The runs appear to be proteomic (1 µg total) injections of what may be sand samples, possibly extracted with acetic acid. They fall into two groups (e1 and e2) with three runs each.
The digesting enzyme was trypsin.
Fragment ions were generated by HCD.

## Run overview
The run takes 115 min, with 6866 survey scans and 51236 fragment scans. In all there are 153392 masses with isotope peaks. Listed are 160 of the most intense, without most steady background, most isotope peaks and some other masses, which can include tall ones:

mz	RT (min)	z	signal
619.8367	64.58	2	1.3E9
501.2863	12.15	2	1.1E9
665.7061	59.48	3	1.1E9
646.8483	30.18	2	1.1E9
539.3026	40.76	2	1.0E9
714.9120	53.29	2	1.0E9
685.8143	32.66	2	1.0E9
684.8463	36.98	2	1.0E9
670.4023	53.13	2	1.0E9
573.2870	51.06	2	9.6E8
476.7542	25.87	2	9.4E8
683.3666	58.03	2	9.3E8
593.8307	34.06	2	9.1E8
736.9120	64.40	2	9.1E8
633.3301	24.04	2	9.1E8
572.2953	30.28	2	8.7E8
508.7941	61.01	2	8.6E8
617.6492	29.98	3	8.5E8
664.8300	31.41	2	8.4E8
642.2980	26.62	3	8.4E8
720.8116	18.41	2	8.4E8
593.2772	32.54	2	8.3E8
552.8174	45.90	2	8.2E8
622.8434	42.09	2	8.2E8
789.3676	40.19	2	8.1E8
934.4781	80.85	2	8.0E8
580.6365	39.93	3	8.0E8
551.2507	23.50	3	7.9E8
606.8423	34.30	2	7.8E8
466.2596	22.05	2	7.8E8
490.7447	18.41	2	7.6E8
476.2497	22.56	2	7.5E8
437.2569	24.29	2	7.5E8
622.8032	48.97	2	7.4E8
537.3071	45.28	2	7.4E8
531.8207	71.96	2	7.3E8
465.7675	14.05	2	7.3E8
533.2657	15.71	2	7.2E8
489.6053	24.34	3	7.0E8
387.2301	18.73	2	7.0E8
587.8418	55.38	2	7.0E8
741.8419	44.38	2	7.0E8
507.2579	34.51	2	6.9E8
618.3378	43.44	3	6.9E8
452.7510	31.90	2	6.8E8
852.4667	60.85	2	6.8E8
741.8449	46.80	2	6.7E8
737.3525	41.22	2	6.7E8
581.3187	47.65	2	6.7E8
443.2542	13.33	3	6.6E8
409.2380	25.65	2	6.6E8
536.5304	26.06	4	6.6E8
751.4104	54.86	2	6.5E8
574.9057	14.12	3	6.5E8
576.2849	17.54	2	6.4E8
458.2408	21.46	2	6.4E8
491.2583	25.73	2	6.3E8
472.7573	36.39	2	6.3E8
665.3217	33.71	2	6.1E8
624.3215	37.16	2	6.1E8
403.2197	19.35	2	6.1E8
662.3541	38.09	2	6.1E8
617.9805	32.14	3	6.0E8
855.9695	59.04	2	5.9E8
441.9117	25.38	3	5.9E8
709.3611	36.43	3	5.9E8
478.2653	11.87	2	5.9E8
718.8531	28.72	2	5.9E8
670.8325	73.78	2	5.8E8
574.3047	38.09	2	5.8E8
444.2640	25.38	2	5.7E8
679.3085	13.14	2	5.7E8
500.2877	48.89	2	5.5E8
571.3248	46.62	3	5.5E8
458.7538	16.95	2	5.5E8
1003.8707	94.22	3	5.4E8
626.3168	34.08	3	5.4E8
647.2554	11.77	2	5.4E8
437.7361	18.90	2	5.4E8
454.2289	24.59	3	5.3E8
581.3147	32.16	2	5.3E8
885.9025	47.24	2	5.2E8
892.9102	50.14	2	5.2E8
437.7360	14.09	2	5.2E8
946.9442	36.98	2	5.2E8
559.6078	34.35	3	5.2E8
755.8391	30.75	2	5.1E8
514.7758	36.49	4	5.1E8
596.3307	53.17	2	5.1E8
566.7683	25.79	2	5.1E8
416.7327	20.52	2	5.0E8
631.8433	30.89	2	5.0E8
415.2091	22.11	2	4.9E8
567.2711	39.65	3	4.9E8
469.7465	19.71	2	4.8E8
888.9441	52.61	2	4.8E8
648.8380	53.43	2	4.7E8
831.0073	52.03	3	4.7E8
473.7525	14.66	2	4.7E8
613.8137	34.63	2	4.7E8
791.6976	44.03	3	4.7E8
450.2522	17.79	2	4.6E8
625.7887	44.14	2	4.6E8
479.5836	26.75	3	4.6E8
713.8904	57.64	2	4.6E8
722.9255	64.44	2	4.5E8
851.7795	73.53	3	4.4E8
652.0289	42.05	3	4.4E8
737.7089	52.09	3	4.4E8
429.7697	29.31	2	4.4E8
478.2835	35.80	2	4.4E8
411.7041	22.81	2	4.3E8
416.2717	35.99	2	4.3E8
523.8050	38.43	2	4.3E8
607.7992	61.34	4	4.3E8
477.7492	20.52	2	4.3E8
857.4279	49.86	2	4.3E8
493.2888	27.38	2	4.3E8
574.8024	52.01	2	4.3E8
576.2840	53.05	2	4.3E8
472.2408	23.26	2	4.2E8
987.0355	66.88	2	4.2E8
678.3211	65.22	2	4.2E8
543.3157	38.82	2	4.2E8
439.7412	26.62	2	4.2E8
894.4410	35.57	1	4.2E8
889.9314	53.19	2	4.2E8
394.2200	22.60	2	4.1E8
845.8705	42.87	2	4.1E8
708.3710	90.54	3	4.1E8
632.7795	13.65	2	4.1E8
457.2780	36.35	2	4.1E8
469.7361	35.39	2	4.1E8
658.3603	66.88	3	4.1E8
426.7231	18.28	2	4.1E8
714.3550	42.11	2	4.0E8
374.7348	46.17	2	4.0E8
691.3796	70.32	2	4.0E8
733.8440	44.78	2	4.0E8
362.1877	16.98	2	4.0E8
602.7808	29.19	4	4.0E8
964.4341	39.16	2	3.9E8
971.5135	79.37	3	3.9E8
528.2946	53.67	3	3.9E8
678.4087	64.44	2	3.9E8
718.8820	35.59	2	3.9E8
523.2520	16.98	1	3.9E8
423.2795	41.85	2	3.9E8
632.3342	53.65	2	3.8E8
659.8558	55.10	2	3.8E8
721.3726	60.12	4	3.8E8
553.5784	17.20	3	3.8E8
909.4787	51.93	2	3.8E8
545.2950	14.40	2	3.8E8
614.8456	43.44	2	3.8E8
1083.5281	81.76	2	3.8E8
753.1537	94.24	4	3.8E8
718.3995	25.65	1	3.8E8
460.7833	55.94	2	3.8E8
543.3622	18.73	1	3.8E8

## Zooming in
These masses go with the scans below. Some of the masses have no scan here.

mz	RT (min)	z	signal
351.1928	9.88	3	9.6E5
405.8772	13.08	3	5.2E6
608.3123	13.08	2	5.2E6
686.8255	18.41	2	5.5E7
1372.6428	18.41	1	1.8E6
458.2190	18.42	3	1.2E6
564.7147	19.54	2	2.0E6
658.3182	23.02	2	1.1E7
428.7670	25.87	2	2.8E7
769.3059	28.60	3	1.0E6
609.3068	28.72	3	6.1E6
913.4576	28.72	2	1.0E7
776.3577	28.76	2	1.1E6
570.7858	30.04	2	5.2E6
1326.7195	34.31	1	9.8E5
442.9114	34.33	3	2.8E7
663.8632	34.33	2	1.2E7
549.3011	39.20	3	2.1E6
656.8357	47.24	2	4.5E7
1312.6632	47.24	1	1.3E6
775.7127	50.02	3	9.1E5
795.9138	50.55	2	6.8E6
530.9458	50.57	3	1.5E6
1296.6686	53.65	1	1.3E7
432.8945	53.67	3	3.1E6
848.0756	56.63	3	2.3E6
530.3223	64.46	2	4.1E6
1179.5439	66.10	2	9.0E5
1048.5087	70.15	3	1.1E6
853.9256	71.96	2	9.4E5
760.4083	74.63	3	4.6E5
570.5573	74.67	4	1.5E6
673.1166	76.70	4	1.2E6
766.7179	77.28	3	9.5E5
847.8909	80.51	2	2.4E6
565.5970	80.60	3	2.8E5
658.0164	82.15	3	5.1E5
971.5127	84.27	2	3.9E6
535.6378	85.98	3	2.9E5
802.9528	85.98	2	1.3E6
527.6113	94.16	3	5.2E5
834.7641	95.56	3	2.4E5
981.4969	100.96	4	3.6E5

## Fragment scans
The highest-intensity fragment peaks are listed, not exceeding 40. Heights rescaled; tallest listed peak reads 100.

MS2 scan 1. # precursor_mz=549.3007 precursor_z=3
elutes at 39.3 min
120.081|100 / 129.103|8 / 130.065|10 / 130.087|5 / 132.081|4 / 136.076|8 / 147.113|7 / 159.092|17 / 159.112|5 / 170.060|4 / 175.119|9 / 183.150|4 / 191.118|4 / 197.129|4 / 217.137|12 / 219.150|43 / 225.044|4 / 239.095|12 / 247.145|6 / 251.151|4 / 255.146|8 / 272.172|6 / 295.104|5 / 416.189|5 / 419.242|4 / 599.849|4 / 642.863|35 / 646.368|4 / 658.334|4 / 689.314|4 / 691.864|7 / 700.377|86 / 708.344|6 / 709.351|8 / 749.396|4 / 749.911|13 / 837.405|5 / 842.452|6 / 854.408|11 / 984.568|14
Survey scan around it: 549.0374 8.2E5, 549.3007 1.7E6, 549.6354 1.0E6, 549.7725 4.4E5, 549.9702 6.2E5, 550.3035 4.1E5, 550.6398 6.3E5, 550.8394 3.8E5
Sequences that fit:
  FVDSGRPIQQVFPR - confident
Matched peaks:
- imm(F), 120.081
- y1, 175.119
- a2, 219.150
- b2, 247.145
- y2-NH3, 255.146
- y2, 272.172
- internal-DSGR, 416.189
- y3, 419.242
- y11^2+, 642.863
- y5, 646.368
- y12-NH3^2+, 691.864
- y12^2+, 700.377
- y13^2+, 749.911
- y8, 984.568

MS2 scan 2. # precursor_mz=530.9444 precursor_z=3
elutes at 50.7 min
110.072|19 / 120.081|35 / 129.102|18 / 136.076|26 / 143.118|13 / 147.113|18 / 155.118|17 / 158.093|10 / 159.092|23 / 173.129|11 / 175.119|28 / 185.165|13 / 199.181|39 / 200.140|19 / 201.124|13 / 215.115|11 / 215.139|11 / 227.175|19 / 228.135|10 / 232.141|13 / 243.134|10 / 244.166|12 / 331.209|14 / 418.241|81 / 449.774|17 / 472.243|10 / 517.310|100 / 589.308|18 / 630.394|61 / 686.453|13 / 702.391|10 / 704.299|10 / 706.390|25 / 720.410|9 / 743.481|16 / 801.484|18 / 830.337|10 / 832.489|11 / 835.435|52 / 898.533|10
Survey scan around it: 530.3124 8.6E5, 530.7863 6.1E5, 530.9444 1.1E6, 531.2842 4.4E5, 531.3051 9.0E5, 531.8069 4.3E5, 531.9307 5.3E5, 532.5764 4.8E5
Sequences that fit:
  QTLEC(+57.02)DTLLVSVGR - confident
Matched peaks:
- y1-NH3, 158.093
- y1, 175.119
- internal-LL-CO, 199.181
- y2-NH3, 215.115
- internal-TL, 215.139
- internal-LL, 227.175
- y2, 232.141
- internal-LE, 243.134
- y3, 331.209
- y4, 418.241
- b4, 472.243
- y5, 517.310
- y6, 630.394
- y7, 743.481
- b7-H2O, 830.337

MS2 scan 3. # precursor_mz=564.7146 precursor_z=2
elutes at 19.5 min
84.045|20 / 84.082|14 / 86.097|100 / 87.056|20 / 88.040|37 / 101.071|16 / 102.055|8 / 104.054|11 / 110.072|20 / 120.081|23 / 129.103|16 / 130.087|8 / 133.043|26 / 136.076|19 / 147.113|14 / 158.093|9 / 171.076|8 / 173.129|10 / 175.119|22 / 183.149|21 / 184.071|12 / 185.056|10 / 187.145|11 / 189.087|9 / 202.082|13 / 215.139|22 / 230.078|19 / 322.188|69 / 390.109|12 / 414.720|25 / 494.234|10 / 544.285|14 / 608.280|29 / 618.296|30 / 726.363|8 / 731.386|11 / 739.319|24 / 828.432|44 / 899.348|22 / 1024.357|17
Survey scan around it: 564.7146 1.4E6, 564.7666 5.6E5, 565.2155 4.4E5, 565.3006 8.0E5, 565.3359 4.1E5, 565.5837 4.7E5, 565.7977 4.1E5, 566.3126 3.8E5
Sequences that fit:
  NDC(+57.02)MNGDFR - confident
Matched peaks:
- a1, 87.056
- imm(D), 88.040
- imm(M), 104.054
- imm(F), 120.081
- imm(C(cam)), 133.043
- y1-NH3, 158.093
- y1, 175.119
- a2, 202.082
- b2, 230.078
- y2, 322.188
- b3, 390.109
- y4, 494.234
- y5, 608.280
- y6, 739.319
- y7, 899.348

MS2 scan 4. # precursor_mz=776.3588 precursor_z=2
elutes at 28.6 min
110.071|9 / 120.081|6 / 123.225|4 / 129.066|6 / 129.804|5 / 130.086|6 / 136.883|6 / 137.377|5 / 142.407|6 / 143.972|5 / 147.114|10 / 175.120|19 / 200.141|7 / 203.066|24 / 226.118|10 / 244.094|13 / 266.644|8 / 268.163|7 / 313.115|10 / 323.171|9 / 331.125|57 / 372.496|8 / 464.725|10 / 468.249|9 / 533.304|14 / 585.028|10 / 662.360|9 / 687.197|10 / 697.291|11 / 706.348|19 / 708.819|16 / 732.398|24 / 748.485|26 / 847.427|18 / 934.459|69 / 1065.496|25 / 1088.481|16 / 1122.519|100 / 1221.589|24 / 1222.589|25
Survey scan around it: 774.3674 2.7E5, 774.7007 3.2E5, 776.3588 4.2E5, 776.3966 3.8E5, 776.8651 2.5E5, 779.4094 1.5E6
Sequences that fit:
  SDQVGMSDAQSLSAR - confident
Matched peaks:
- y1, 175.120
- b2, 203.066
- internal-DQ, 244.094
- b3-H2O, 313.115
- b3, 331.125
- y5, 533.304
- y7, 732.398
- y8, 847.427
- y9, 934.459
- y10, 1065.496
- y11, 1122.519
- y12, 1221.589
- y12 isotope, 1222.589

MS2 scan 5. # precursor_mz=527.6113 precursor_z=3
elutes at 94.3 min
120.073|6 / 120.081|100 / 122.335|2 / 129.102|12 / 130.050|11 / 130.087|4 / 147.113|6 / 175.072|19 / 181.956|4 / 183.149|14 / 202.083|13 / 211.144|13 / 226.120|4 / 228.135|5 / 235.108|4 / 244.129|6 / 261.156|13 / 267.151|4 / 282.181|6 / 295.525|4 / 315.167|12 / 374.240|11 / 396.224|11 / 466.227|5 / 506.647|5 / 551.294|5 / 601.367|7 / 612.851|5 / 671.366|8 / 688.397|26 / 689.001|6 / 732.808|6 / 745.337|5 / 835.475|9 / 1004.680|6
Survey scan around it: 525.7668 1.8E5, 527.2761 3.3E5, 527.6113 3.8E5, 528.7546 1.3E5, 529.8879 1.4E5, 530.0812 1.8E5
Sequences that fit:
  DSPLANFFSNLLNK via the M+1 peak - probable
Matched peaks:
- imm(F), 120.081
- y1-H2O, 129.102
- y1-NH3, 130.087
- y1, 147.113
- a2, 175.072
- internal-PL-CO, 183.149
- internal-SN, 202.083
- internal-PL, 211.144
- internal-NL, 228.135
- internal-FS, 235.108
- y2-NH3, 244.129
- y2, 261.156
- internal-PLA, 282.181
- internal-SNL, 315.167
- y3, 374.240
- internal-PLAN, 396.224
- b5-H2O, 466.227
- y5, 601.367
- y6-NH3, 671.366
- y6, 688.397
- y7, 835.475

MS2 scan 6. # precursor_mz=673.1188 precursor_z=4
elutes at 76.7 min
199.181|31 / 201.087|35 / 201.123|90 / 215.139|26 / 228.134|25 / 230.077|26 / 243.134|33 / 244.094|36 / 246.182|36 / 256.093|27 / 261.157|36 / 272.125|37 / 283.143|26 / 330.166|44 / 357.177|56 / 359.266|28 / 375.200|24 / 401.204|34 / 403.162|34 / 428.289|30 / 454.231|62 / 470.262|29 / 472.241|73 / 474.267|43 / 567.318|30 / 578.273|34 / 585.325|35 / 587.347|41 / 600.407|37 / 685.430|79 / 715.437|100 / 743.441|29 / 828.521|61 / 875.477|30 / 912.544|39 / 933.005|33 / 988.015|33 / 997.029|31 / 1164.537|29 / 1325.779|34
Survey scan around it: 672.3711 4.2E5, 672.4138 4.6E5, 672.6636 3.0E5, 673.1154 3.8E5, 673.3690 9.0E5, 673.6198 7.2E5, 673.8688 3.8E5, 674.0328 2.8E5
Sequences that fit:
  SLEAAILENTANHPSAELLDQLIVK - probable
Matched peaks:
- internal-EA, 201.087
- b2, 201.123
- internal-LE-CO, 215.139
- internal-LE, 243.134
- internal-EN, 244.094
- y2, 246.182
- internal-EAA, 272.125
- b3, 330.166
- internal-LEN, 357.177
- y3, 359.266
- b4, 401.204
- b5-H2O, 454.231
- internal-ILEN, 470.262
- b5, 472.241
- b6-H2O, 567.318
- b6, 585.325
- y5, 600.407
- y6, 715.437
- y7, 828.521
- b19^2+, 988.015
- y12, 1325.779

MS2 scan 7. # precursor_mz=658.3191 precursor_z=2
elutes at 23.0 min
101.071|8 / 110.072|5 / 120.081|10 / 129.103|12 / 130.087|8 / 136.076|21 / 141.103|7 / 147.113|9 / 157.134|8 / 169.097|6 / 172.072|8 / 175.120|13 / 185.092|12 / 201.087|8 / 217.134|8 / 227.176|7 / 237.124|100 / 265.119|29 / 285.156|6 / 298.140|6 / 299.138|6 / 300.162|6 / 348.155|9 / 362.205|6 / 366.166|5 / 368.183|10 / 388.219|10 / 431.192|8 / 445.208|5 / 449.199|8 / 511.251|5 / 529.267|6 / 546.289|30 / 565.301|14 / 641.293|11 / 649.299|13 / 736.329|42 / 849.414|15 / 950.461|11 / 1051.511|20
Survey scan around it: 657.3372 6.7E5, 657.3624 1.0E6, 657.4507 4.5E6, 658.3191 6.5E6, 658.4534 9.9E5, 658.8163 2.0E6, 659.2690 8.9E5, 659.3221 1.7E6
Sequences that fit:
  TYTTISCPSNTK - confident
Matched peaks:
- y1-H2O, 129.103
- y1-NH3, 130.087
- imm(Y), 136.076
- y1, 147.113
- internal-PS, 185.092
- a2, 237.124
- b2, 265.119
- b3-H2O, 348.155
- y3, 362.205
- b3, 366.166
- b4-H2O, 449.199
- y5-NH3, 529.267
- y5, 546.289
- y6, 649.299
- y7, 736.329
- y8, 849.414
- y9, 950.461
- y10, 1051.511

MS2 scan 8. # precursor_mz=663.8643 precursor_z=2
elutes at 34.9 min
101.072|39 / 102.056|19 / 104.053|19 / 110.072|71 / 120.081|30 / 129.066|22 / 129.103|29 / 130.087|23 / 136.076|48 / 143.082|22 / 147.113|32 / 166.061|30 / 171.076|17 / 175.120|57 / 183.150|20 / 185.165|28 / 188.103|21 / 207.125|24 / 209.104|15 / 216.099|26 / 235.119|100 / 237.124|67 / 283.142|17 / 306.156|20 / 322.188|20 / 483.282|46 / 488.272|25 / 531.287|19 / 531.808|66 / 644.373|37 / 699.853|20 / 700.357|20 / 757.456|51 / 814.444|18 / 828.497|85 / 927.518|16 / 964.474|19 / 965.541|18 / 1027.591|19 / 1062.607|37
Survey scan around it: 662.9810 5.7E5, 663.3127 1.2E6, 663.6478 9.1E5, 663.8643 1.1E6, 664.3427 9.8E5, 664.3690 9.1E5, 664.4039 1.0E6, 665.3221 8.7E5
Sequences that fit:
  TYPHAIIAGIDR - confident
Matched peaks:
- internal-AG-CO, 101.072
- imm(H), 110.072
- internal-AG, 129.066
- imm(Y), 136.076
- y1, 175.120
- internal-PH-CO, 207.125
- internal-HA, 209.104
- internal-PH, 235.119
- a2, 237.124
- internal-PHA, 306.156
- internal-HAI, 322.188
- y9^2+, 483.282
- y5, 531.287
- y10^2+, 531.808
- y6, 644.373
- y7, 757.456
- y8, 828.497
- y9, 965.541
- y10, 1062.607

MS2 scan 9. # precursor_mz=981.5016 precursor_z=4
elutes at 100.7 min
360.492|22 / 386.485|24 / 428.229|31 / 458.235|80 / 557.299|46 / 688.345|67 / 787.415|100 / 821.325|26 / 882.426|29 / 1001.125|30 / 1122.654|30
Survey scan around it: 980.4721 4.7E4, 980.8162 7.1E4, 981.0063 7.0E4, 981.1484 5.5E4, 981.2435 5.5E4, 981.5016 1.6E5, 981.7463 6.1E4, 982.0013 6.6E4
Sequences that fit:
  WLQQTDPSQEMTFIQNANAGALAGVFTTIVMVPGER via the M+2 peak - possible
Matched peaks:
- b3, 428.229
- y4, 458.235
- y5, 557.299
- y6, 688.345
- y7, 787.415

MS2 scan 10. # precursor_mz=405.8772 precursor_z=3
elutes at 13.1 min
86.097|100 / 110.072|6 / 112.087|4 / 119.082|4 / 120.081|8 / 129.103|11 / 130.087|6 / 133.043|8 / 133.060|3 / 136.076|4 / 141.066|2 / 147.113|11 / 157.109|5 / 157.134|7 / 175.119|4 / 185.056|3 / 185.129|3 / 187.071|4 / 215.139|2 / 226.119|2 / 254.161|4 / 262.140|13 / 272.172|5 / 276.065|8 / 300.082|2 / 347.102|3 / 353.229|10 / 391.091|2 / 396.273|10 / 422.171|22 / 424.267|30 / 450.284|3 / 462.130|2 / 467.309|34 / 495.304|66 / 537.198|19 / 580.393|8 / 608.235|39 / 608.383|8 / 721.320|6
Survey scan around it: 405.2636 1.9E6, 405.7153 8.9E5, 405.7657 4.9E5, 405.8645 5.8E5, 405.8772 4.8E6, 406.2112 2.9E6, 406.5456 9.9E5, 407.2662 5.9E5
Sequences that fit:
  RPVAAIADC(+57.02)DK - confident
Matched peaks:
- imm(L/I), 86.097
- imm(R-NH3), 112.087
- y1-H2O, 129.103
- y1-NH3, 130.087
- imm(C(cam)), 133.043
- y1, 147.113
- internal-AI-CO, 157.134
- internal-AI, 185.129
- internal-AD, 187.071
- b2, 254.161
- y2, 262.140
- internal-DC(+57.02), 276.065
- internal-ADC(+57.02), 347.102
- b3, 353.229
- internal-DC(+57.02)D, 391.091
- a4, 396.273
- y3, 422.171
- b4, 424.267
- internal-ADC(+57.02)D, 462.130
- a5, 467.309
- b5, 495.304
- y4, 537.198
- a6, 580.393
- y5, 608.235
- b6, 608.383
- y6, 721.320

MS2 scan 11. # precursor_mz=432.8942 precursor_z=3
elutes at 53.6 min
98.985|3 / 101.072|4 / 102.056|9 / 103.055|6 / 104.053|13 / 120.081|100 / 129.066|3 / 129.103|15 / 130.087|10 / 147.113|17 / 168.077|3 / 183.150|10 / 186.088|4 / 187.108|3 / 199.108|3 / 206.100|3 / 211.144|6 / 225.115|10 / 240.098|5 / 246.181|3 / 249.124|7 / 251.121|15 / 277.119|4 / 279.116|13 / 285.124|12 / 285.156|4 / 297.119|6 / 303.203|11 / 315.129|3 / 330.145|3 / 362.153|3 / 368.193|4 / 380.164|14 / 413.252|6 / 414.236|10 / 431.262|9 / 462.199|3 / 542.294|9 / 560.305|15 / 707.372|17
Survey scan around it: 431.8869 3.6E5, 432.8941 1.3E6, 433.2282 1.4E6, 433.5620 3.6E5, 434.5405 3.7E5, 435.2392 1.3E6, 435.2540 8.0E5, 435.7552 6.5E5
Sequences that fit:
  MFTPLFEQGVK - confident
Matched peaks:
- imm(Q), 101.072
- imm(E), 102.056
- imm(M), 104.053
- imm(F), 120.081
- y1-H2O, 129.103
- y1-NH3, 130.087
- y1, 147.113
- internal-PL-CO, 183.150
- internal-QG, 186.088
- internal-TP, 199.108
- internal-PL, 211.144
- y2, 246.181
- internal-FT, 249.124
- a2, 251.121
- internal-FE, 277.119
- b2, 279.116
- internal-QGV, 285.156
- internal-EQG-H2O, 297.119
- y3, 303.203
- internal-EQG, 315.129
- b3-H2O, 362.153
- b3, 380.164
- y4-H2O, 413.252
- y4-NH3, 414.236
- y4, 431.262
- internal-FEQG, 462.199
- y5-H2O, 542.294
- y5, 560.305
- y6, 707.372

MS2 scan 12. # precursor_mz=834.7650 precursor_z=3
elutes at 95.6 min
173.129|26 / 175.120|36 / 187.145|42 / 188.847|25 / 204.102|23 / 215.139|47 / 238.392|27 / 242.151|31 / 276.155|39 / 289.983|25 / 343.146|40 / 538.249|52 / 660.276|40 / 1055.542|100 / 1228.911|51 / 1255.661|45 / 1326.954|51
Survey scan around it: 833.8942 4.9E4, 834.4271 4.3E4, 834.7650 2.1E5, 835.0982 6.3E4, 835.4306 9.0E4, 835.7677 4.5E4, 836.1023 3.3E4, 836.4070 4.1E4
Sequences that fit:
  TLNAYLPMNVESIYIQIFDEK via the M+1 peak - probable
Matched peaks:
- a2, 187.145
- b2, 215.139
- internal-IQ, 242.151
- y2, 276.155
- internal-PMN, 343.146
- y4, 538.249
- y8, 1055.542
- y10, 1255.661

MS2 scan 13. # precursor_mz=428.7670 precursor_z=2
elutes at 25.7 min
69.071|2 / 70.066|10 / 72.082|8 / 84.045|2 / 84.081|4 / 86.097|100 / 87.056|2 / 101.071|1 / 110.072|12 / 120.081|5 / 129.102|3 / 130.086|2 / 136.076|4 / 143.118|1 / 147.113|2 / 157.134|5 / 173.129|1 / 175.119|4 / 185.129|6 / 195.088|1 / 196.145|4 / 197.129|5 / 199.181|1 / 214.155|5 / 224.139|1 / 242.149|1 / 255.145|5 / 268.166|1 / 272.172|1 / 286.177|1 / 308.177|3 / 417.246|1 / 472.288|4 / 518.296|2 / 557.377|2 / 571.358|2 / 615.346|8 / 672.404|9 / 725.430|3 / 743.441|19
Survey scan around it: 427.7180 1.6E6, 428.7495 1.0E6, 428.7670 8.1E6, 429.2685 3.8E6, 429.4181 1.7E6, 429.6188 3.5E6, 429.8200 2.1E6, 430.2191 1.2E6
Sequences that fit:
  KIPTIER - possible
Matched peaks:
- imm(P), 70.066
- imm(E-H2O), 84.045
- imm(K-NH3), 84.081
- imm(L/I), 86.097
- y1, 175.119
- y5^2+, 308.177
- y3, 417.246
- y4, 518.296
- y5, 615.346

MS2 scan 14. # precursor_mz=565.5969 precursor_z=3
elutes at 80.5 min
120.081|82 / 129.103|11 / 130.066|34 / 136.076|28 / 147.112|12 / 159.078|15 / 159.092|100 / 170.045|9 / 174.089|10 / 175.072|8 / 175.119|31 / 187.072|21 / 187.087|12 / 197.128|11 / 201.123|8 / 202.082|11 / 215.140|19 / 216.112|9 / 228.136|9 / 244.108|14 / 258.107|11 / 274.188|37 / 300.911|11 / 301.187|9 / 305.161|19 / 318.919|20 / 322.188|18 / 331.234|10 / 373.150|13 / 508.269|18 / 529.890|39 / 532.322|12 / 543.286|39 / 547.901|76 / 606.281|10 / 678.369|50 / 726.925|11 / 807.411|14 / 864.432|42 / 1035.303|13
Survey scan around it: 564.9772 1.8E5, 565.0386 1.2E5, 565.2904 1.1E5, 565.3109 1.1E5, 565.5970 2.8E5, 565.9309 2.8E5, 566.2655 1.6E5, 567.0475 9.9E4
Sequences that fit:
  NSWGEAWGELGWFR - confident
Matched peaks:
- imm(F), 120.081
- imm(W), 159.092
- a2, 174.089
- y1, 175.119
- internal-GE, 187.072
- b2, 202.082
- internal-WG-CO, 216.112
- internal-WG, 244.108
- internal-GEA, 258.107
- y2-NH3, 305.161
- y2, 322.188
- internal-WGE, 373.150
- y3, 508.269
- y5, 678.369
- y6, 807.411
- y7, 864.432

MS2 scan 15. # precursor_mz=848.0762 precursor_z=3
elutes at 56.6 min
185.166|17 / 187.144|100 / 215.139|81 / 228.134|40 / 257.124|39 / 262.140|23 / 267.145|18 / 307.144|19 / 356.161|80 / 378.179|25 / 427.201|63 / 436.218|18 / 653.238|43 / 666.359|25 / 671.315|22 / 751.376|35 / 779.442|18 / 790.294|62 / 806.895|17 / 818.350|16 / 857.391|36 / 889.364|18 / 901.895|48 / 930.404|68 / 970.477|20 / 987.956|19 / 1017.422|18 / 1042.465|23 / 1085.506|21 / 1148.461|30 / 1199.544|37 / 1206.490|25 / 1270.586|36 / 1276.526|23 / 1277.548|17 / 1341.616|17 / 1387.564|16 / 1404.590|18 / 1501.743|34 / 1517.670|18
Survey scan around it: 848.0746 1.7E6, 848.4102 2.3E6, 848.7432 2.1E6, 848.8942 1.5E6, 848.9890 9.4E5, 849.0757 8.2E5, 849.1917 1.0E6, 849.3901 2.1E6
Sequences that fit:
  TIVQQIGPGMLQQMQVHC(+57.02)DAC(+57.02)K - confident
Matched peaks:
- a2, 187.144
- b2, 215.139
- internal-VQ, 228.134
- internal-QQ, 257.124
- y2, 307.144
- y3, 378.179
- y5, 653.238
- y6, 790.294
- y7, 889.364
- y15^2+, 901.895
- y16^2+, 930.404
- y8, 1017.422
- y18-NH3^2+, 1042.465
- y9, 1148.461
- y10, 1276.526
- y11-NH3, 1387.564
- y11, 1404.590
- y12, 1517.670

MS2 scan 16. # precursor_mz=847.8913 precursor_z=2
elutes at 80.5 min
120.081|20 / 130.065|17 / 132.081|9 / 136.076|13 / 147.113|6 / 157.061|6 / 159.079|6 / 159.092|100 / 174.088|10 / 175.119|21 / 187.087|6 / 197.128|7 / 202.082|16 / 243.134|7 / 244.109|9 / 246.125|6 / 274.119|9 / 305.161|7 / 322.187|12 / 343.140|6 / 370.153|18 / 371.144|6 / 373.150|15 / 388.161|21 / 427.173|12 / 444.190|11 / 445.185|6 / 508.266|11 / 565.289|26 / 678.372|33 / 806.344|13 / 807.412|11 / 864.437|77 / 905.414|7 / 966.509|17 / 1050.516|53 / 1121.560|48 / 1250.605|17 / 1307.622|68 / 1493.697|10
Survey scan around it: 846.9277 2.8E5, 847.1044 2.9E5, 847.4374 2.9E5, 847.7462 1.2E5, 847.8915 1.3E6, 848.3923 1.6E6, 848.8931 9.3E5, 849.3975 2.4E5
Same neutral mass as scan 14, at another charge and at about the same time. The peaks in common include scan 14's b2, y1, y2, y3, y5, y6 and y7.
Sequences that fit:
  NSWGEAWGELGWFR - confident
Matched peaks:
- imm(F), 120.081
- imm(W), 159.092
- a2, 174.088
- y1, 175.119
- b2, 202.082
- internal-EL, 243.134
- internal-WG, 244.109
- internal-SW-CO, 246.125
- internal-SW, 274.119
- y2-NH3, 305.161
- y2, 322.187
- b3-H2O, 370.153
- internal-WGE, 373.150
- b3, 388.161
- b4-H2O, 427.173
- internal-WGEA, 444.190
- b4, 445.185
- y3, 508.266
- y4, 565.289
- y5, 678.372
- y6, 807.412
- y7, 864.437
- y8, 1050.516
- y9, 1121.560
- y10, 1250.605
- y11, 1307.622
- y12, 1493.697

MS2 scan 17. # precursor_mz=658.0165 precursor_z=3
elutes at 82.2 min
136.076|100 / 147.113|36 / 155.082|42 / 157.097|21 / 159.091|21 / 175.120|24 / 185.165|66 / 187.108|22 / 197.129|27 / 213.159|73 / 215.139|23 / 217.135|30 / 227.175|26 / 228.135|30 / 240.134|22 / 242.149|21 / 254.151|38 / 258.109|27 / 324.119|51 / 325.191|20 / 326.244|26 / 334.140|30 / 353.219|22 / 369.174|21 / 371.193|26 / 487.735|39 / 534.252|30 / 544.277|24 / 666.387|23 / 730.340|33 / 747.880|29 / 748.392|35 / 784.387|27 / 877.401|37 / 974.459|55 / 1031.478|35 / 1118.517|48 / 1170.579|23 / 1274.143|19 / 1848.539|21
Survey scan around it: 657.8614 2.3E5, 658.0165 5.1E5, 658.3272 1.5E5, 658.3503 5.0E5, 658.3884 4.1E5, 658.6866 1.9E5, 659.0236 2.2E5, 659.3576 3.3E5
Sequences that fit:
  VLLLGAGMVSGPFADFYSK - confident
Matched peaks:
- imm(Y), 136.076
- y1, 147.113
- internal-GP, 155.082
- a2, 185.165
- internal-VS, 187.108
- b2, 213.159
- internal-LL, 227.175
- internal-LGA, 242.149
- b3, 326.244
- internal-FAD, 334.140
- y8^2+, 487.735
- y4, 544.277
- y6, 730.340
- y7, 877.401
- y8, 974.459
- y9, 1031.478
- y10, 1118.517

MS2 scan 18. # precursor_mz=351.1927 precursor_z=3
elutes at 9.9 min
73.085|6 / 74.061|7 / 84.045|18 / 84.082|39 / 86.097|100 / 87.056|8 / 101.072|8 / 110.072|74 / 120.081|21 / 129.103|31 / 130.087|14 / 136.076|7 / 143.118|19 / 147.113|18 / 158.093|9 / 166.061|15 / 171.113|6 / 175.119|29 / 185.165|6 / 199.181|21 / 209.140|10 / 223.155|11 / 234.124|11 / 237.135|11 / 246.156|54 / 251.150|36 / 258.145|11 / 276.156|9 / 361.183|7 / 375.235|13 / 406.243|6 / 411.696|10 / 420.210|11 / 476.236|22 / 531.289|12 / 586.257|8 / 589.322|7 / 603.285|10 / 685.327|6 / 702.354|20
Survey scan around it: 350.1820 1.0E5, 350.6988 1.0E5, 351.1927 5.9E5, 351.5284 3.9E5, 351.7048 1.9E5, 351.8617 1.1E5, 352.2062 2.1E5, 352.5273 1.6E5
Sequences that fit:
  VLHVQNDAR - confident
Matched peaks:
- imm(Q-NH3), 84.045
- imm(L/I), 86.097
- imm(N), 87.056
- imm(Q), 101.072
- imm(H), 110.072
- y1-NH3, 158.093
- y1, 175.119
- a2, 185.165
- internal-HV-CO, 209.140
- internal-LH-CO, 223.155
- internal-HV, 237.135
- y2, 246.156
- internal-LH, 251.150
- y3, 361.183
- y7-NH3^2+, 411.696
- y7^2+, 420.210
- y5-NH3, 586.257
- y5, 603.285
- y6-NH3, 685.327
- y6, 702.354

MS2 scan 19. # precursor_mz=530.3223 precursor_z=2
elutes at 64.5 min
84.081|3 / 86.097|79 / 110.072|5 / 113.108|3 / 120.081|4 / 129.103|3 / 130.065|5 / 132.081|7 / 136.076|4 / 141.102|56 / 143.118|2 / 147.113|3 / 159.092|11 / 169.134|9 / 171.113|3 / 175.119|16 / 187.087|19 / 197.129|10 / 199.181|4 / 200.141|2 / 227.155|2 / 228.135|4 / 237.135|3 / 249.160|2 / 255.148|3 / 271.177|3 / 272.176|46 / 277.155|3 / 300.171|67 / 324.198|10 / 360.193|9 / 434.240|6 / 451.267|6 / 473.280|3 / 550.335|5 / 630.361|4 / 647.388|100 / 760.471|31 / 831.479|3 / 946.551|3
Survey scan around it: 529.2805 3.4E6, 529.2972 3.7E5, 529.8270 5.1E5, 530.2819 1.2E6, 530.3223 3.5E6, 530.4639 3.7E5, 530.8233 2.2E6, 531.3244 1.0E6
Sequences that fit:
  LWIPVYLR - confident
Matched peaks:
- imm(L/I), 86.097
- imm(Y), 136.076
- imm(W), 159.092
- internal-PV-CO, 169.134
- y1, 175.119
- internal-PV, 197.129
- internal-YL-CO, 249.160
- y2-NH3, 271.177
- a2, 272.176
- internal-YL, 277.155
- b2, 300.171
- y5^2+, 324.198
- internal-PVY, 360.193
- y3-NH3, 434.240
- y3, 451.267
- internal-IPVY, 473.280
- y4, 550.335
- y5-NH3, 630.361
- y5, 647.388
- y6, 760.471
- y7, 946.551

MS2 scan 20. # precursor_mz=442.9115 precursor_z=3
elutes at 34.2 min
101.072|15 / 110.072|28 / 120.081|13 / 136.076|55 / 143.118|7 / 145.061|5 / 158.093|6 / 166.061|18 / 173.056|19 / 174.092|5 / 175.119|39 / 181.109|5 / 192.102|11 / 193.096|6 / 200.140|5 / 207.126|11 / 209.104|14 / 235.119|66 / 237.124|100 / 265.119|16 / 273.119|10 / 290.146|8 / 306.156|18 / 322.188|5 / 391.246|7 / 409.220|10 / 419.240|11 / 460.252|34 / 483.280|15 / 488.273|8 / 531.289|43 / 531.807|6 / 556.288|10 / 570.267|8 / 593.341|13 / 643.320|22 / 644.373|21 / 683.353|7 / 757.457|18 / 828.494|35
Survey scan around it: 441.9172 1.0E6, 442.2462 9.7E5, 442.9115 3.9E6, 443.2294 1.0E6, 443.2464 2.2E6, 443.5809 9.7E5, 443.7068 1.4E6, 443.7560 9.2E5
The same neutral mass as scan 8, at another charge. The peaks in common include scan 8's y1, y5, y6, y7, y8, y9^2+ and y10^2+.
Sequences that fit:
  TYPHAIIAGIDR - confident
Matched peaks:
- imm(H), 110.072
- imm(Y), 136.076
- y1-NH3, 158.093
- y1, 175.119
- internal-HA-CO, 181.109
- internal-PH-CO, 207.126
- internal-HA, 209.104
- internal-PH, 235.119
- a2, 237.124
- b2, 265.119
- y2-NH3, 273.119
- y2, 290.146
- internal-PHA, 306.156
- internal-HAI, 322.188
- internal-PHAI, 419.240
- y4, 460.252
- y9^2+, 483.280
- y5, 531.289
- y10^2+, 531.807
- b5, 570.267
- y6, 644.373
- b6, 683.353
- y7, 757.457
- y8, 828.494

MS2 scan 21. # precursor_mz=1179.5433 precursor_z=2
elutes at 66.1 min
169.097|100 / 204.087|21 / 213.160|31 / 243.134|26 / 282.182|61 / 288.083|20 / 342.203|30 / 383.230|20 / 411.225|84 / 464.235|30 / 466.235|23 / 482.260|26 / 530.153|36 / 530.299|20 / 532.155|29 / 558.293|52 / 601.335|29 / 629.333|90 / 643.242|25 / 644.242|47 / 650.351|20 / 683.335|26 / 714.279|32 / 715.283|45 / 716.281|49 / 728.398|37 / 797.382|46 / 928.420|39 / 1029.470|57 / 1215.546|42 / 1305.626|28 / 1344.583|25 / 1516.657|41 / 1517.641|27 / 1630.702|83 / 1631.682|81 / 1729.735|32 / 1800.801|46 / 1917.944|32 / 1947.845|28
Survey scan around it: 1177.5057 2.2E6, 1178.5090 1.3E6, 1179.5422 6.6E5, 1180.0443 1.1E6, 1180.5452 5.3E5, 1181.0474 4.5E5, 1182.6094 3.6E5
Sequences that fit:
  PALEFAVNGDEWTMNSNSTFK - confident
Matched peaks:
- b2, 169.097
- internal-LE, 243.134
- b3, 282.182
- a4, 383.230
- b4, 411.225
- y4, 482.260
- a5, 530.299
- b5, 558.293
- a6, 601.335
- b6, 629.333
- y6, 683.335
- b7, 728.398
- y7, 797.382
- y8, 928.420
- y9, 1029.470
- y10, 1215.546
- y11, 1344.583
- y13, 1516.657
- y14, 1630.702
- y15, 1729.735
- y16, 1800.801
- y17, 1947.845

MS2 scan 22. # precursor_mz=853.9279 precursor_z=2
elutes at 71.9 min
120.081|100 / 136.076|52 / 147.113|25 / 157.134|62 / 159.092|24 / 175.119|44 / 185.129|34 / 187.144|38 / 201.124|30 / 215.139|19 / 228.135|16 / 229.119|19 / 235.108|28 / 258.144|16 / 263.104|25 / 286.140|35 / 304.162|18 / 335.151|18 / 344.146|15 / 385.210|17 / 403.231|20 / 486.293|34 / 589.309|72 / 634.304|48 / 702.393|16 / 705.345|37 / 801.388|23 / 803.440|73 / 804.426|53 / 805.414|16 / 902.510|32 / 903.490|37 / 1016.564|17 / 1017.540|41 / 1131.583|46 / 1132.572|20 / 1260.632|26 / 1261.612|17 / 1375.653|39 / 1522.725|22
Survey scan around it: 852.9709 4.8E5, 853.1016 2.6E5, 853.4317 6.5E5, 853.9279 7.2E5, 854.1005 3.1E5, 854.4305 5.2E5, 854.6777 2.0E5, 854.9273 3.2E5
Sequences that fit:
  ALFDENDVTIWVER - confident
Matched peaks:
- imm(F), 120.081
- a2, 157.134
- imm(W), 159.092
- y1, 175.119
- b2, 185.129
- internal-TI-CO, 187.144
- internal-VT, 201.124
- internal-TI, 215.139
- internal-VE, 229.119
- internal-FD-CO, 235.108
- internal-FD, 263.104
- y2, 304.162
- y3, 403.231
- y4, 589.309
- y5, 702.393
- y6, 803.440
- y7, 902.510
- y8, 1017.540
- y9, 1131.583
- y10, 1260.632
- y11, 1375.653
- y12, 1522.725

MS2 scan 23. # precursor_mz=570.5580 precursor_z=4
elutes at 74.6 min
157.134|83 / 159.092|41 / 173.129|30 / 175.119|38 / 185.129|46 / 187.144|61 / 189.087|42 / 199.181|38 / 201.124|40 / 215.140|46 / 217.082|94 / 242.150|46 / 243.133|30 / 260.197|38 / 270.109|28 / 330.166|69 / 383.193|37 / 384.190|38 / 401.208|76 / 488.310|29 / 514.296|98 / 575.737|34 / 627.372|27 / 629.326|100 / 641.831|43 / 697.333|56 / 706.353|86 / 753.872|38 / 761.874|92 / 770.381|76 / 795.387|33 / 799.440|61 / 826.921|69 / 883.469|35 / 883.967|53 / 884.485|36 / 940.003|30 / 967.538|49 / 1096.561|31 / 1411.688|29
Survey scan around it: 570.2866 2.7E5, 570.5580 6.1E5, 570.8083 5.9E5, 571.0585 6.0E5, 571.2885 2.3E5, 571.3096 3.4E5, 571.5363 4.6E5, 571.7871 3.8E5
Sequences that fit:
  LASEILLQEWEHARDDLLK - confident
Matched peaks:
- a2, 157.134
- imm(W), 159.092
- b2, 185.129
- y3^2+, 187.144
- internal-SE-CO, 189.087
- internal-EI-CO, 215.140
- internal-SE, 217.082
- internal-LQ, 242.150
- internal-EI, 243.133
- y2, 260.197
- internal-SEI, 330.166
- b4-H2O, 383.193
- b4, 401.208
- y4, 488.310
- b5, 514.296
- b6, 627.372
- y10^2+, 641.831
- y11-H2O^2+, 697.333
- y11^2+, 706.353
- y12-NH3^2+, 761.874
- y12^2+, 770.381
- y13^2+, 826.921
- y14^2+, 883.469
- y14^2+ isotope, 883.967
- y15^2+, 940.003
- y8, 967.538
- y9, 1096.561
- y11, 1411.688

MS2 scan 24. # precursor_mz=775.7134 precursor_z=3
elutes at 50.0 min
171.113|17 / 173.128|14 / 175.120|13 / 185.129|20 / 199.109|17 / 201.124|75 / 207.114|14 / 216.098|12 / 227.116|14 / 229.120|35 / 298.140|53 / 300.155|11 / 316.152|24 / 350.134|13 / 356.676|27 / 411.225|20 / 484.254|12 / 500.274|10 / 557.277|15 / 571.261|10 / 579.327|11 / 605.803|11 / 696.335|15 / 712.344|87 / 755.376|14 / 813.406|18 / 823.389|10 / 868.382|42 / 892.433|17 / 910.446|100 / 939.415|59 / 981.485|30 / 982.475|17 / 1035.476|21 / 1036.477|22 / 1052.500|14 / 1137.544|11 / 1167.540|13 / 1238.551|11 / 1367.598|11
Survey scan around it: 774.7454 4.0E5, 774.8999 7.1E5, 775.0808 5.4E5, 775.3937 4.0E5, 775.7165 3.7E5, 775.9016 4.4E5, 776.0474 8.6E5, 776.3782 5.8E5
Sequences that fit:
  DLSLAQNASTNTQAPTPMGSLAH - probable
Matched peaks:
- internal-PT-CO, 171.113
- internal-LA, 185.129
- internal-PT, 199.109
- a2, 201.124
- internal-TN, 216.098
- y2, 227.116
- b2, 229.120
- b3-H2O, 298.140
- b3, 316.152
- y7^2+, 356.676
- b4-H2O, 411.225
- y5, 484.254
- b5, 500.274
- internal-PMGSLA, 557.277
- internal-PTPMGS, 571.261
- y12^2+, 605.803
- y7, 712.344
- b8, 813.406
- y9-H2O, 892.433
- y9, 910.446
- y10, 981.485

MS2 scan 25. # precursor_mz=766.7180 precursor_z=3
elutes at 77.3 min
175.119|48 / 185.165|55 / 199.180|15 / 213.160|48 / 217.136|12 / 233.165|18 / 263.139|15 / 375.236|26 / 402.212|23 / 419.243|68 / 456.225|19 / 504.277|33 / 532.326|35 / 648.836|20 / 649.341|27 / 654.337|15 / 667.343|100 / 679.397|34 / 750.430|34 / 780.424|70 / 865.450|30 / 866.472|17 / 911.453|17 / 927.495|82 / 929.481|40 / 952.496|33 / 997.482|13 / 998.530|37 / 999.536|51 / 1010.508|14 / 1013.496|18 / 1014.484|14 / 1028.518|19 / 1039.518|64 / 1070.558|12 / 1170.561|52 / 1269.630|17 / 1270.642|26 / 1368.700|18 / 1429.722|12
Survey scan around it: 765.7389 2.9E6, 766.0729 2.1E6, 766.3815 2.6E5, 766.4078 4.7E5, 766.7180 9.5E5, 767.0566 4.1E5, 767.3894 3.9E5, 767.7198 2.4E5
Sequences that fit:
  QWLSQQTGVVMSSDAFLPFR via the M+1 peak - confident
Matched peaks:
- y1, 175.119
- y3-NH3, 402.212
- y3, 419.243
- y4, 532.326
- y5, 679.397
- y6, 750.430
- y7, 865.450
- y8, 952.496
- b9-H2O, 1010.508
- b9, 1028.518
- y9, 1039.518
- y10, 1170.561
- y11, 1269.630
- y11 isotope, 1270.642
- y12, 1368.700

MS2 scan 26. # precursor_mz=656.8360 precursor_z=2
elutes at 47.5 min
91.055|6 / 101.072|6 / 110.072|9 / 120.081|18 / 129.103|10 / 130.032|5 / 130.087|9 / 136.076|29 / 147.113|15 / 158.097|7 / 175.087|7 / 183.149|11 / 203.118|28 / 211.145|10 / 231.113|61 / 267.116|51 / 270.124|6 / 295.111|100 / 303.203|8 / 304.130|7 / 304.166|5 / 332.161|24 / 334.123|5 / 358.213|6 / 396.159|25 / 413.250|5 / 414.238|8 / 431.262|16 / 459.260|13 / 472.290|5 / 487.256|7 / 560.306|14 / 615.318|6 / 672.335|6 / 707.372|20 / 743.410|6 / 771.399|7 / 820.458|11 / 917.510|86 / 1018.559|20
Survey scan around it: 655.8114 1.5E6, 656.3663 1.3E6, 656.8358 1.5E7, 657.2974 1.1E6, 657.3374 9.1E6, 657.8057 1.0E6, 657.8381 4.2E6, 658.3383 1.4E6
Relative to scan 11, the neutral mass is about 16.00 Da heavier. Recurring here: scan 11's y1, y3, y4, y5 and y6. Moved by the same mass: scan 11's b2 to 295.111, b3 to 396.159.
Sequences that fit:
  M(+15.99)FTPLFEQGVK - confident
Matched peaks:
- imm(Q), 101.072
- imm(F), 120.081
- y1-H2O, 129.103
- y1-NH3, 130.087
- y1, 147.113
- internal-PL-CO, 183.149
- internal-PL, 211.145
- b2-CH4SO, 231.113
- a2, 267.116
- b2, 295.111
- y3, 303.203
- b3-CH4SO, 332.161
- internal-PLF, 358.213
- b3, 396.159
- y4-H2O, 413.250
- y4-NH3, 414.238
- y4, 431.262
- y8^2+, 459.260
- internal-PLFE, 487.256
- y5, 560.306
- internal-PLFEQ, 615.318
- internal-PLFEQG, 672.335
- y6, 707.372
- y7, 820.458
- y8, 917.510
- y9, 1018.559

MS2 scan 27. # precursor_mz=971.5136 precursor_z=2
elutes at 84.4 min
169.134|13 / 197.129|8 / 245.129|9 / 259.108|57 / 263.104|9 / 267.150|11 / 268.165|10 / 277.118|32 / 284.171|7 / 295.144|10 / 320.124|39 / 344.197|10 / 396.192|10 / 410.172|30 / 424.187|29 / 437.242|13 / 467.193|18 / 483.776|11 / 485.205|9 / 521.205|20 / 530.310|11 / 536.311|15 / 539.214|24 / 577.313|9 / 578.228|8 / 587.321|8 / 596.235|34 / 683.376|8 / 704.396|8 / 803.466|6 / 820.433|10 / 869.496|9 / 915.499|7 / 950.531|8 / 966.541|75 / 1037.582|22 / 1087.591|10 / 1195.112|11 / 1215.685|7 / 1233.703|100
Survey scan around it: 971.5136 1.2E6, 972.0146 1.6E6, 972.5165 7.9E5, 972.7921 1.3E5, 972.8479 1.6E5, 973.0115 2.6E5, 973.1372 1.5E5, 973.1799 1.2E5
Sequences that fit:
  (+42.01)-SFFDGIPVAPPIEVFHK - confident
Matched peaks:
- internal-PV-CO, 169.134
- internal-PV, 197.129
- b2-H2O, 259.108
- internal-FD, 263.104
- internal-FF-CO, 267.150
- internal-GIP, 268.165
- b2, 277.118
- y2, 284.171
- internal-FF, 295.144
- internal-FDG, 320.124
- a3, 396.192
- internal-FFD, 410.172
- b3, 424.187
- internal-PPIE, 437.242
- internal-FFDG, 467.193
- y8^2+, 483.776
- b4-H2O, 521.205
- y4, 530.310
- internal-PPIEV, 536.311
- b4, 539.214
- b5-H2O, 578.228
- b5, 596.235
- internal-PPIEVF, 683.376
- y7, 869.496
- y8, 966.541
- y9, 1037.582
- y11-H2O, 1215.685
- y11, 1233.703

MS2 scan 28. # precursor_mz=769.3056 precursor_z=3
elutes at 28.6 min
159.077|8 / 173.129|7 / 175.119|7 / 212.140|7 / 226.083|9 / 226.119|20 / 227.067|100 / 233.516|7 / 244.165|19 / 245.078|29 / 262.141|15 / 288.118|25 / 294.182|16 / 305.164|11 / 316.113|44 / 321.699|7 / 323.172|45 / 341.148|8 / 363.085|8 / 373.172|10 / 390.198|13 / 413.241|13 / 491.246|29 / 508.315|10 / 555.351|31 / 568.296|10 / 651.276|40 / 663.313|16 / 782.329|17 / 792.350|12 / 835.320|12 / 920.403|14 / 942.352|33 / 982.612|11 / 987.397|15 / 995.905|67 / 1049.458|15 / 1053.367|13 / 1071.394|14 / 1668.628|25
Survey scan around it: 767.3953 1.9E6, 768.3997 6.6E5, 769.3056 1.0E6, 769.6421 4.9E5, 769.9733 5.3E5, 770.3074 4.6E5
Sequences that fit:
  (+42.01)-SDAPPQPENEQEC(+57.02)MC(+57.02)TQDK - confident
Matched peaks:
- internal-PQ, 226.119
- b2-H2O, 227.067
- b2, 245.078
- y2, 262.141
- a3, 288.118
- b3, 316.113
- internal-PPQ, 323.172
- internal-PEN, 341.148
- y3-NH3, 373.172
- y3, 390.198
- y4, 491.246
- y5, 651.276
- internal-PPQPEN, 663.313
- y6, 782.329
- y7, 942.352
- y16-NH3^2+, 987.397
- y16^2+, 995.905
- y8-H2O, 1053.367
- y8, 1071.394
- y13, 1668.628

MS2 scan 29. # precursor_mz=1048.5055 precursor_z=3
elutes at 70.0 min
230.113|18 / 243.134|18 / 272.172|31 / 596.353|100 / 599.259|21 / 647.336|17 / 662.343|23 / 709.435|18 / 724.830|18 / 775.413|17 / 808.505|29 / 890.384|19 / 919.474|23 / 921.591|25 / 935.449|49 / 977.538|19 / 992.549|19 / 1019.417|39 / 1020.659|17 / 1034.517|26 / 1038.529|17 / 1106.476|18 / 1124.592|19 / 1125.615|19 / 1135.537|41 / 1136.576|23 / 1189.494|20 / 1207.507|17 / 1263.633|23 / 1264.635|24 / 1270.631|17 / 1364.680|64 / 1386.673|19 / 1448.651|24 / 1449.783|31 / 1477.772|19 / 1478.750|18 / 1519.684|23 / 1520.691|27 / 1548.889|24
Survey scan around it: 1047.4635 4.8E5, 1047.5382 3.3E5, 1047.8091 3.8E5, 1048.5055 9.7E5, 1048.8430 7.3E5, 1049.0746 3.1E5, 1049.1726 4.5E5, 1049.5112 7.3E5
Sequences that fit:
  GQFHEYQESTIGAAFLTQTVC(+57.02)LDDATIK - probable
Matched peaks:
- internal-TQ, 230.113
- b5, 599.259
- y6, 662.343
- b13^2+, 724.830
- y7, 775.413
- b7, 890.384
- y8, 935.449
- b8, 1019.417
- y9, 1034.517
- b10-H2O, 1189.494
- b10, 1207.507
- y11, 1263.633
- y23-NH3^2+, 1264.635
- y12, 1364.680
- b13, 1448.651
- y13, 1477.772
- b14, 1519.684
- b14 isotope, 1520.691
Looks chimeric with: ELYAAVENADVIVIPAGVPR, 2+, precursor 1048.58. Ions: b2 243.134, y2 272.172, y6 596.353, y7 709.435, y8 808.505, y9 921.591, y10 1020.659, y15 1548.889

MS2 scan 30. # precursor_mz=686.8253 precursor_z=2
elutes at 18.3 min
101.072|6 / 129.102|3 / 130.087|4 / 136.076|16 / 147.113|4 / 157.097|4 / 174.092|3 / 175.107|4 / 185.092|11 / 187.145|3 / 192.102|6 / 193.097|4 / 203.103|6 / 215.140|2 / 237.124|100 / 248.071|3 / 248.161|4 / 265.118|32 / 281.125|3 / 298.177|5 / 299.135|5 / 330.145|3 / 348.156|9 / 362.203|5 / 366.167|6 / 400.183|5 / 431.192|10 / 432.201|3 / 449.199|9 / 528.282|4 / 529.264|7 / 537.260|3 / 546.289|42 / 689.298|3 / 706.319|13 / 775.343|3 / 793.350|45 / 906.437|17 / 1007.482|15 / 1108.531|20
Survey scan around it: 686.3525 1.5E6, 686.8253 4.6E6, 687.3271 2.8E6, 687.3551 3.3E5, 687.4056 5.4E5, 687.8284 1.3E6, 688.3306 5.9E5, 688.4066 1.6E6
Relative to scan 7, this peptide measures about 57.01 Da heavier. The peaks in common include scan 7's b2, b3, y1, y3 and y5. Moved by the same mass: scan 7's y6 to 706.319, y7 to 793.350, y8 to 906.437, y9 to 1007.482, y10 to 1108.531.
Sequences that fit:
  TYTTISC(+57.02)PSNTK - confident
Matched peaks:
- y1-H2O, 129.102
- y1-NH3, 130.087
- imm(Y), 136.076
- y1, 147.113
- internal-PS-CO, 157.097
- internal-TT-CO, 175.107
- internal-PS, 185.092
- internal-TI-CO, 187.145
- internal-TT, 203.103
- internal-TI, 215.140
- a2, 237.124
- internal-SC(+57.02), 248.071
- y2, 248.161
- b2, 265.118
- internal-PSN-H2O, 281.125
- internal-PSN, 299.135
- b3-H2O, 348.156
- y3, 362.203
- b3, 366.167
- internal-PSNT, 400.183
- b4-H2O, 449.199
- y5-H2O, 528.282
- y5-NH3, 529.264
- y5, 546.289
- y6-NH3, 689.298
- y6, 706.319
- y7-H2O, 775.343
- y7, 793.350
- y8, 906.437
- y9, 1007.482
- y10, 1108.531

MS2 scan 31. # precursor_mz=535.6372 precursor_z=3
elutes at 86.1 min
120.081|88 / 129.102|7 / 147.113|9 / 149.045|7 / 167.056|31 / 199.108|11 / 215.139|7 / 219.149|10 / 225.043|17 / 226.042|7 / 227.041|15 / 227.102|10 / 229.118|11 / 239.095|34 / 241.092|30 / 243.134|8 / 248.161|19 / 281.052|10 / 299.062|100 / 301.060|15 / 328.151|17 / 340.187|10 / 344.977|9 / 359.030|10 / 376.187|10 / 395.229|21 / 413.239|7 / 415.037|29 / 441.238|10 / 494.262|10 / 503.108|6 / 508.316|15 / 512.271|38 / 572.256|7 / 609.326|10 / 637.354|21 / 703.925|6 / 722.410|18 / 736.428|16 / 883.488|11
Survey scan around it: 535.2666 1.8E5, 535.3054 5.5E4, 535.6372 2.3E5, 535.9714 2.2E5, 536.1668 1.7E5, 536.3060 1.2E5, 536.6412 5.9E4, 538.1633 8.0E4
Sequences that fit:
  TPEIAPIFVEIFTK - confident
Matched peaks:
- imm(F), 120.081
- y1-H2O, 129.102
- y1, 147.113
- b2, 199.108
- internal-EI-CO, 215.139
- internal-PE, 227.102
- internal-VE, 229.118
- internal-EI, 243.134
- y2, 248.161
- b3, 328.151
- internal-PEI, 340.187
- internal-FVE, 376.187
- y3, 395.229
- a4, 413.239
- b4, 441.238
- b5-H2O, 494.262
- y4, 508.316
- b5, 512.271
- b6, 609.326
- y5, 637.354
- b7, 722.410
- y6, 736.428
- y7, 883.488

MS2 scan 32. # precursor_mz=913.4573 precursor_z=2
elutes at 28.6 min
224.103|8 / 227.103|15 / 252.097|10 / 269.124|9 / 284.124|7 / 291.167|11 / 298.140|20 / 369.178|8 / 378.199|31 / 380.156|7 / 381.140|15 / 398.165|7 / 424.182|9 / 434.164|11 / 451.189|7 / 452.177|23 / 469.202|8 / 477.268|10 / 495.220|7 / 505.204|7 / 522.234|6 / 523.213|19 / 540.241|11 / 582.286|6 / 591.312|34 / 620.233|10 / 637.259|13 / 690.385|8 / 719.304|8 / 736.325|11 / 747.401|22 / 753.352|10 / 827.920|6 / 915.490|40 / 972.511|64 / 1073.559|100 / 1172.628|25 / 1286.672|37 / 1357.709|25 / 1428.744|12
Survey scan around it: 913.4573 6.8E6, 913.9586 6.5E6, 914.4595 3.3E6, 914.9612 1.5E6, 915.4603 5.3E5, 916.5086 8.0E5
Sequences that fit:
  NGPEAANVTGPAGVNVSGSK - confident
Matched peaks:
- internal-PE, 227.103
- b3-NH3, 252.097
- b3, 269.124
- internal-GPE, 284.124
- y3, 291.167
- internal-PEA, 298.140
- internal-PEAA, 369.178
- y4, 378.199
- b4-H2O, 380.156
- b4-NH3, 381.140
- b4, 398.165
- b5-H2O, 451.189
- b5-NH3, 452.177
- b5, 469.202
- y5, 477.268
- b6-H2O, 522.234
- b6-NH3, 523.213
- b6, 540.241
- internal-PEAANV, 582.286
- y6, 591.312
- b7-NH3, 637.259
- y7, 690.385
- b8-NH3, 736.325
- y8, 747.401
- b8, 753.352
- y18^2+, 827.920
- y10, 915.490
- y11, 972.511
- y12, 1073.559
- y13, 1172.628
- y14, 1286.672
- y15, 1357.709
- y16, 1428.744

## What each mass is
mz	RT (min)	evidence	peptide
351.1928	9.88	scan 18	VLHVQNDAR
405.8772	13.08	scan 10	RPVAAIADC(+57.02)DK
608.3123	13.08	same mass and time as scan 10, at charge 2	RPVAAIADC(+57.02)DK
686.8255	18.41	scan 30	TYTTISC(+57.02)PSNTK
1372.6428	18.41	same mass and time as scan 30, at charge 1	TYTTISC(+57.02)PSNTK
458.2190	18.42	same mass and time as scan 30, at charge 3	TYTTISC(+57.02)PSNTK
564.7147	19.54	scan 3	NDC(+57.02)MNGDFR
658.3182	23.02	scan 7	TYTTISCPSNTK
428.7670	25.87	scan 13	KIPTIER (only a guess)
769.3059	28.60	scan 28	(+42.01)-SDAPPQPENEQEC(+57.02)MC(+57.02)TQDK
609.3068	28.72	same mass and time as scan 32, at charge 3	NGPEAANVTGPAGVNVSGSK
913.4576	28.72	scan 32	NGPEAANVTGPAGVNVSGSK
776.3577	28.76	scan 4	SDQVGMSDAQSLSAR
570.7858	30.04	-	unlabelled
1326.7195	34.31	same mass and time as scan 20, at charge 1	TYPHAIIAGIDR
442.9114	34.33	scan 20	TYPHAIIAGIDR
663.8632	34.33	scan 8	TYPHAIIAGIDR
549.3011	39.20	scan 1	FVDSGRPIQQVFPR
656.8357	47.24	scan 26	M(+15.99)FTPLFEQGVK
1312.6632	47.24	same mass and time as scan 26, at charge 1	M(+15.99)FTPLFEQGVK
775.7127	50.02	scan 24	DLSLAQNASTNTQAPTPMGSLAH
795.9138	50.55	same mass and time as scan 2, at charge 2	QTLEC(+57.02)DTLLVSVGR
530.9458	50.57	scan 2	QTLEC(+57.02)DTLLVSVGR
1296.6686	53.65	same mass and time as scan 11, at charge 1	MFTPLFEQGVK
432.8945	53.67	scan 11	MFTPLFEQGVK
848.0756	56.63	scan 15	TIVQQIGPGMLQQMQVHC(+57.02)DAC(+57.02)K
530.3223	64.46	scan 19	LWIPVYLR
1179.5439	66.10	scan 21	PALEFAVNGDEWTMNSNSTFK
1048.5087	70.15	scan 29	GQFHEYQESTIGAAFLTQTVC(+57.02)LDDATIK
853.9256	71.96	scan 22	ALFDENDVTIWVER
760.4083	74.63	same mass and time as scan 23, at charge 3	LASEILLQEWEHARDDLLK
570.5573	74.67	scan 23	LASEILLQEWEHARDDLLK
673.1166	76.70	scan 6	SLEAAILENTANHPSAELLDQLIVK
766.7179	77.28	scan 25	QWLSQQTGVVMSSDAFLPFR via the M+1 peak
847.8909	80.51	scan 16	NSWGEAWGELGWFR
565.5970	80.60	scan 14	NSWGEAWGELGWFR
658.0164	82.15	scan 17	VLLLGAGMVSGPFADFYSK
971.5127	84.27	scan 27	(+42.01)-SFFDGIPVAPPIEVFHK
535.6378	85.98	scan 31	TPEIAPIFVEIFTK
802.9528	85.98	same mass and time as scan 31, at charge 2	TPEIAPIFVEIFTK
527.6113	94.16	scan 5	DSPLANFFSNLLNK via the M+1 peak
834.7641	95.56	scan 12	TLNAYLPMNVESIYIQIFDEK via the M+1 peak
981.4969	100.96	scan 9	WLQQTDPSQEMTFIQNANAGALAGVFTTIVMVPGER via the M+2 peak (only a guess)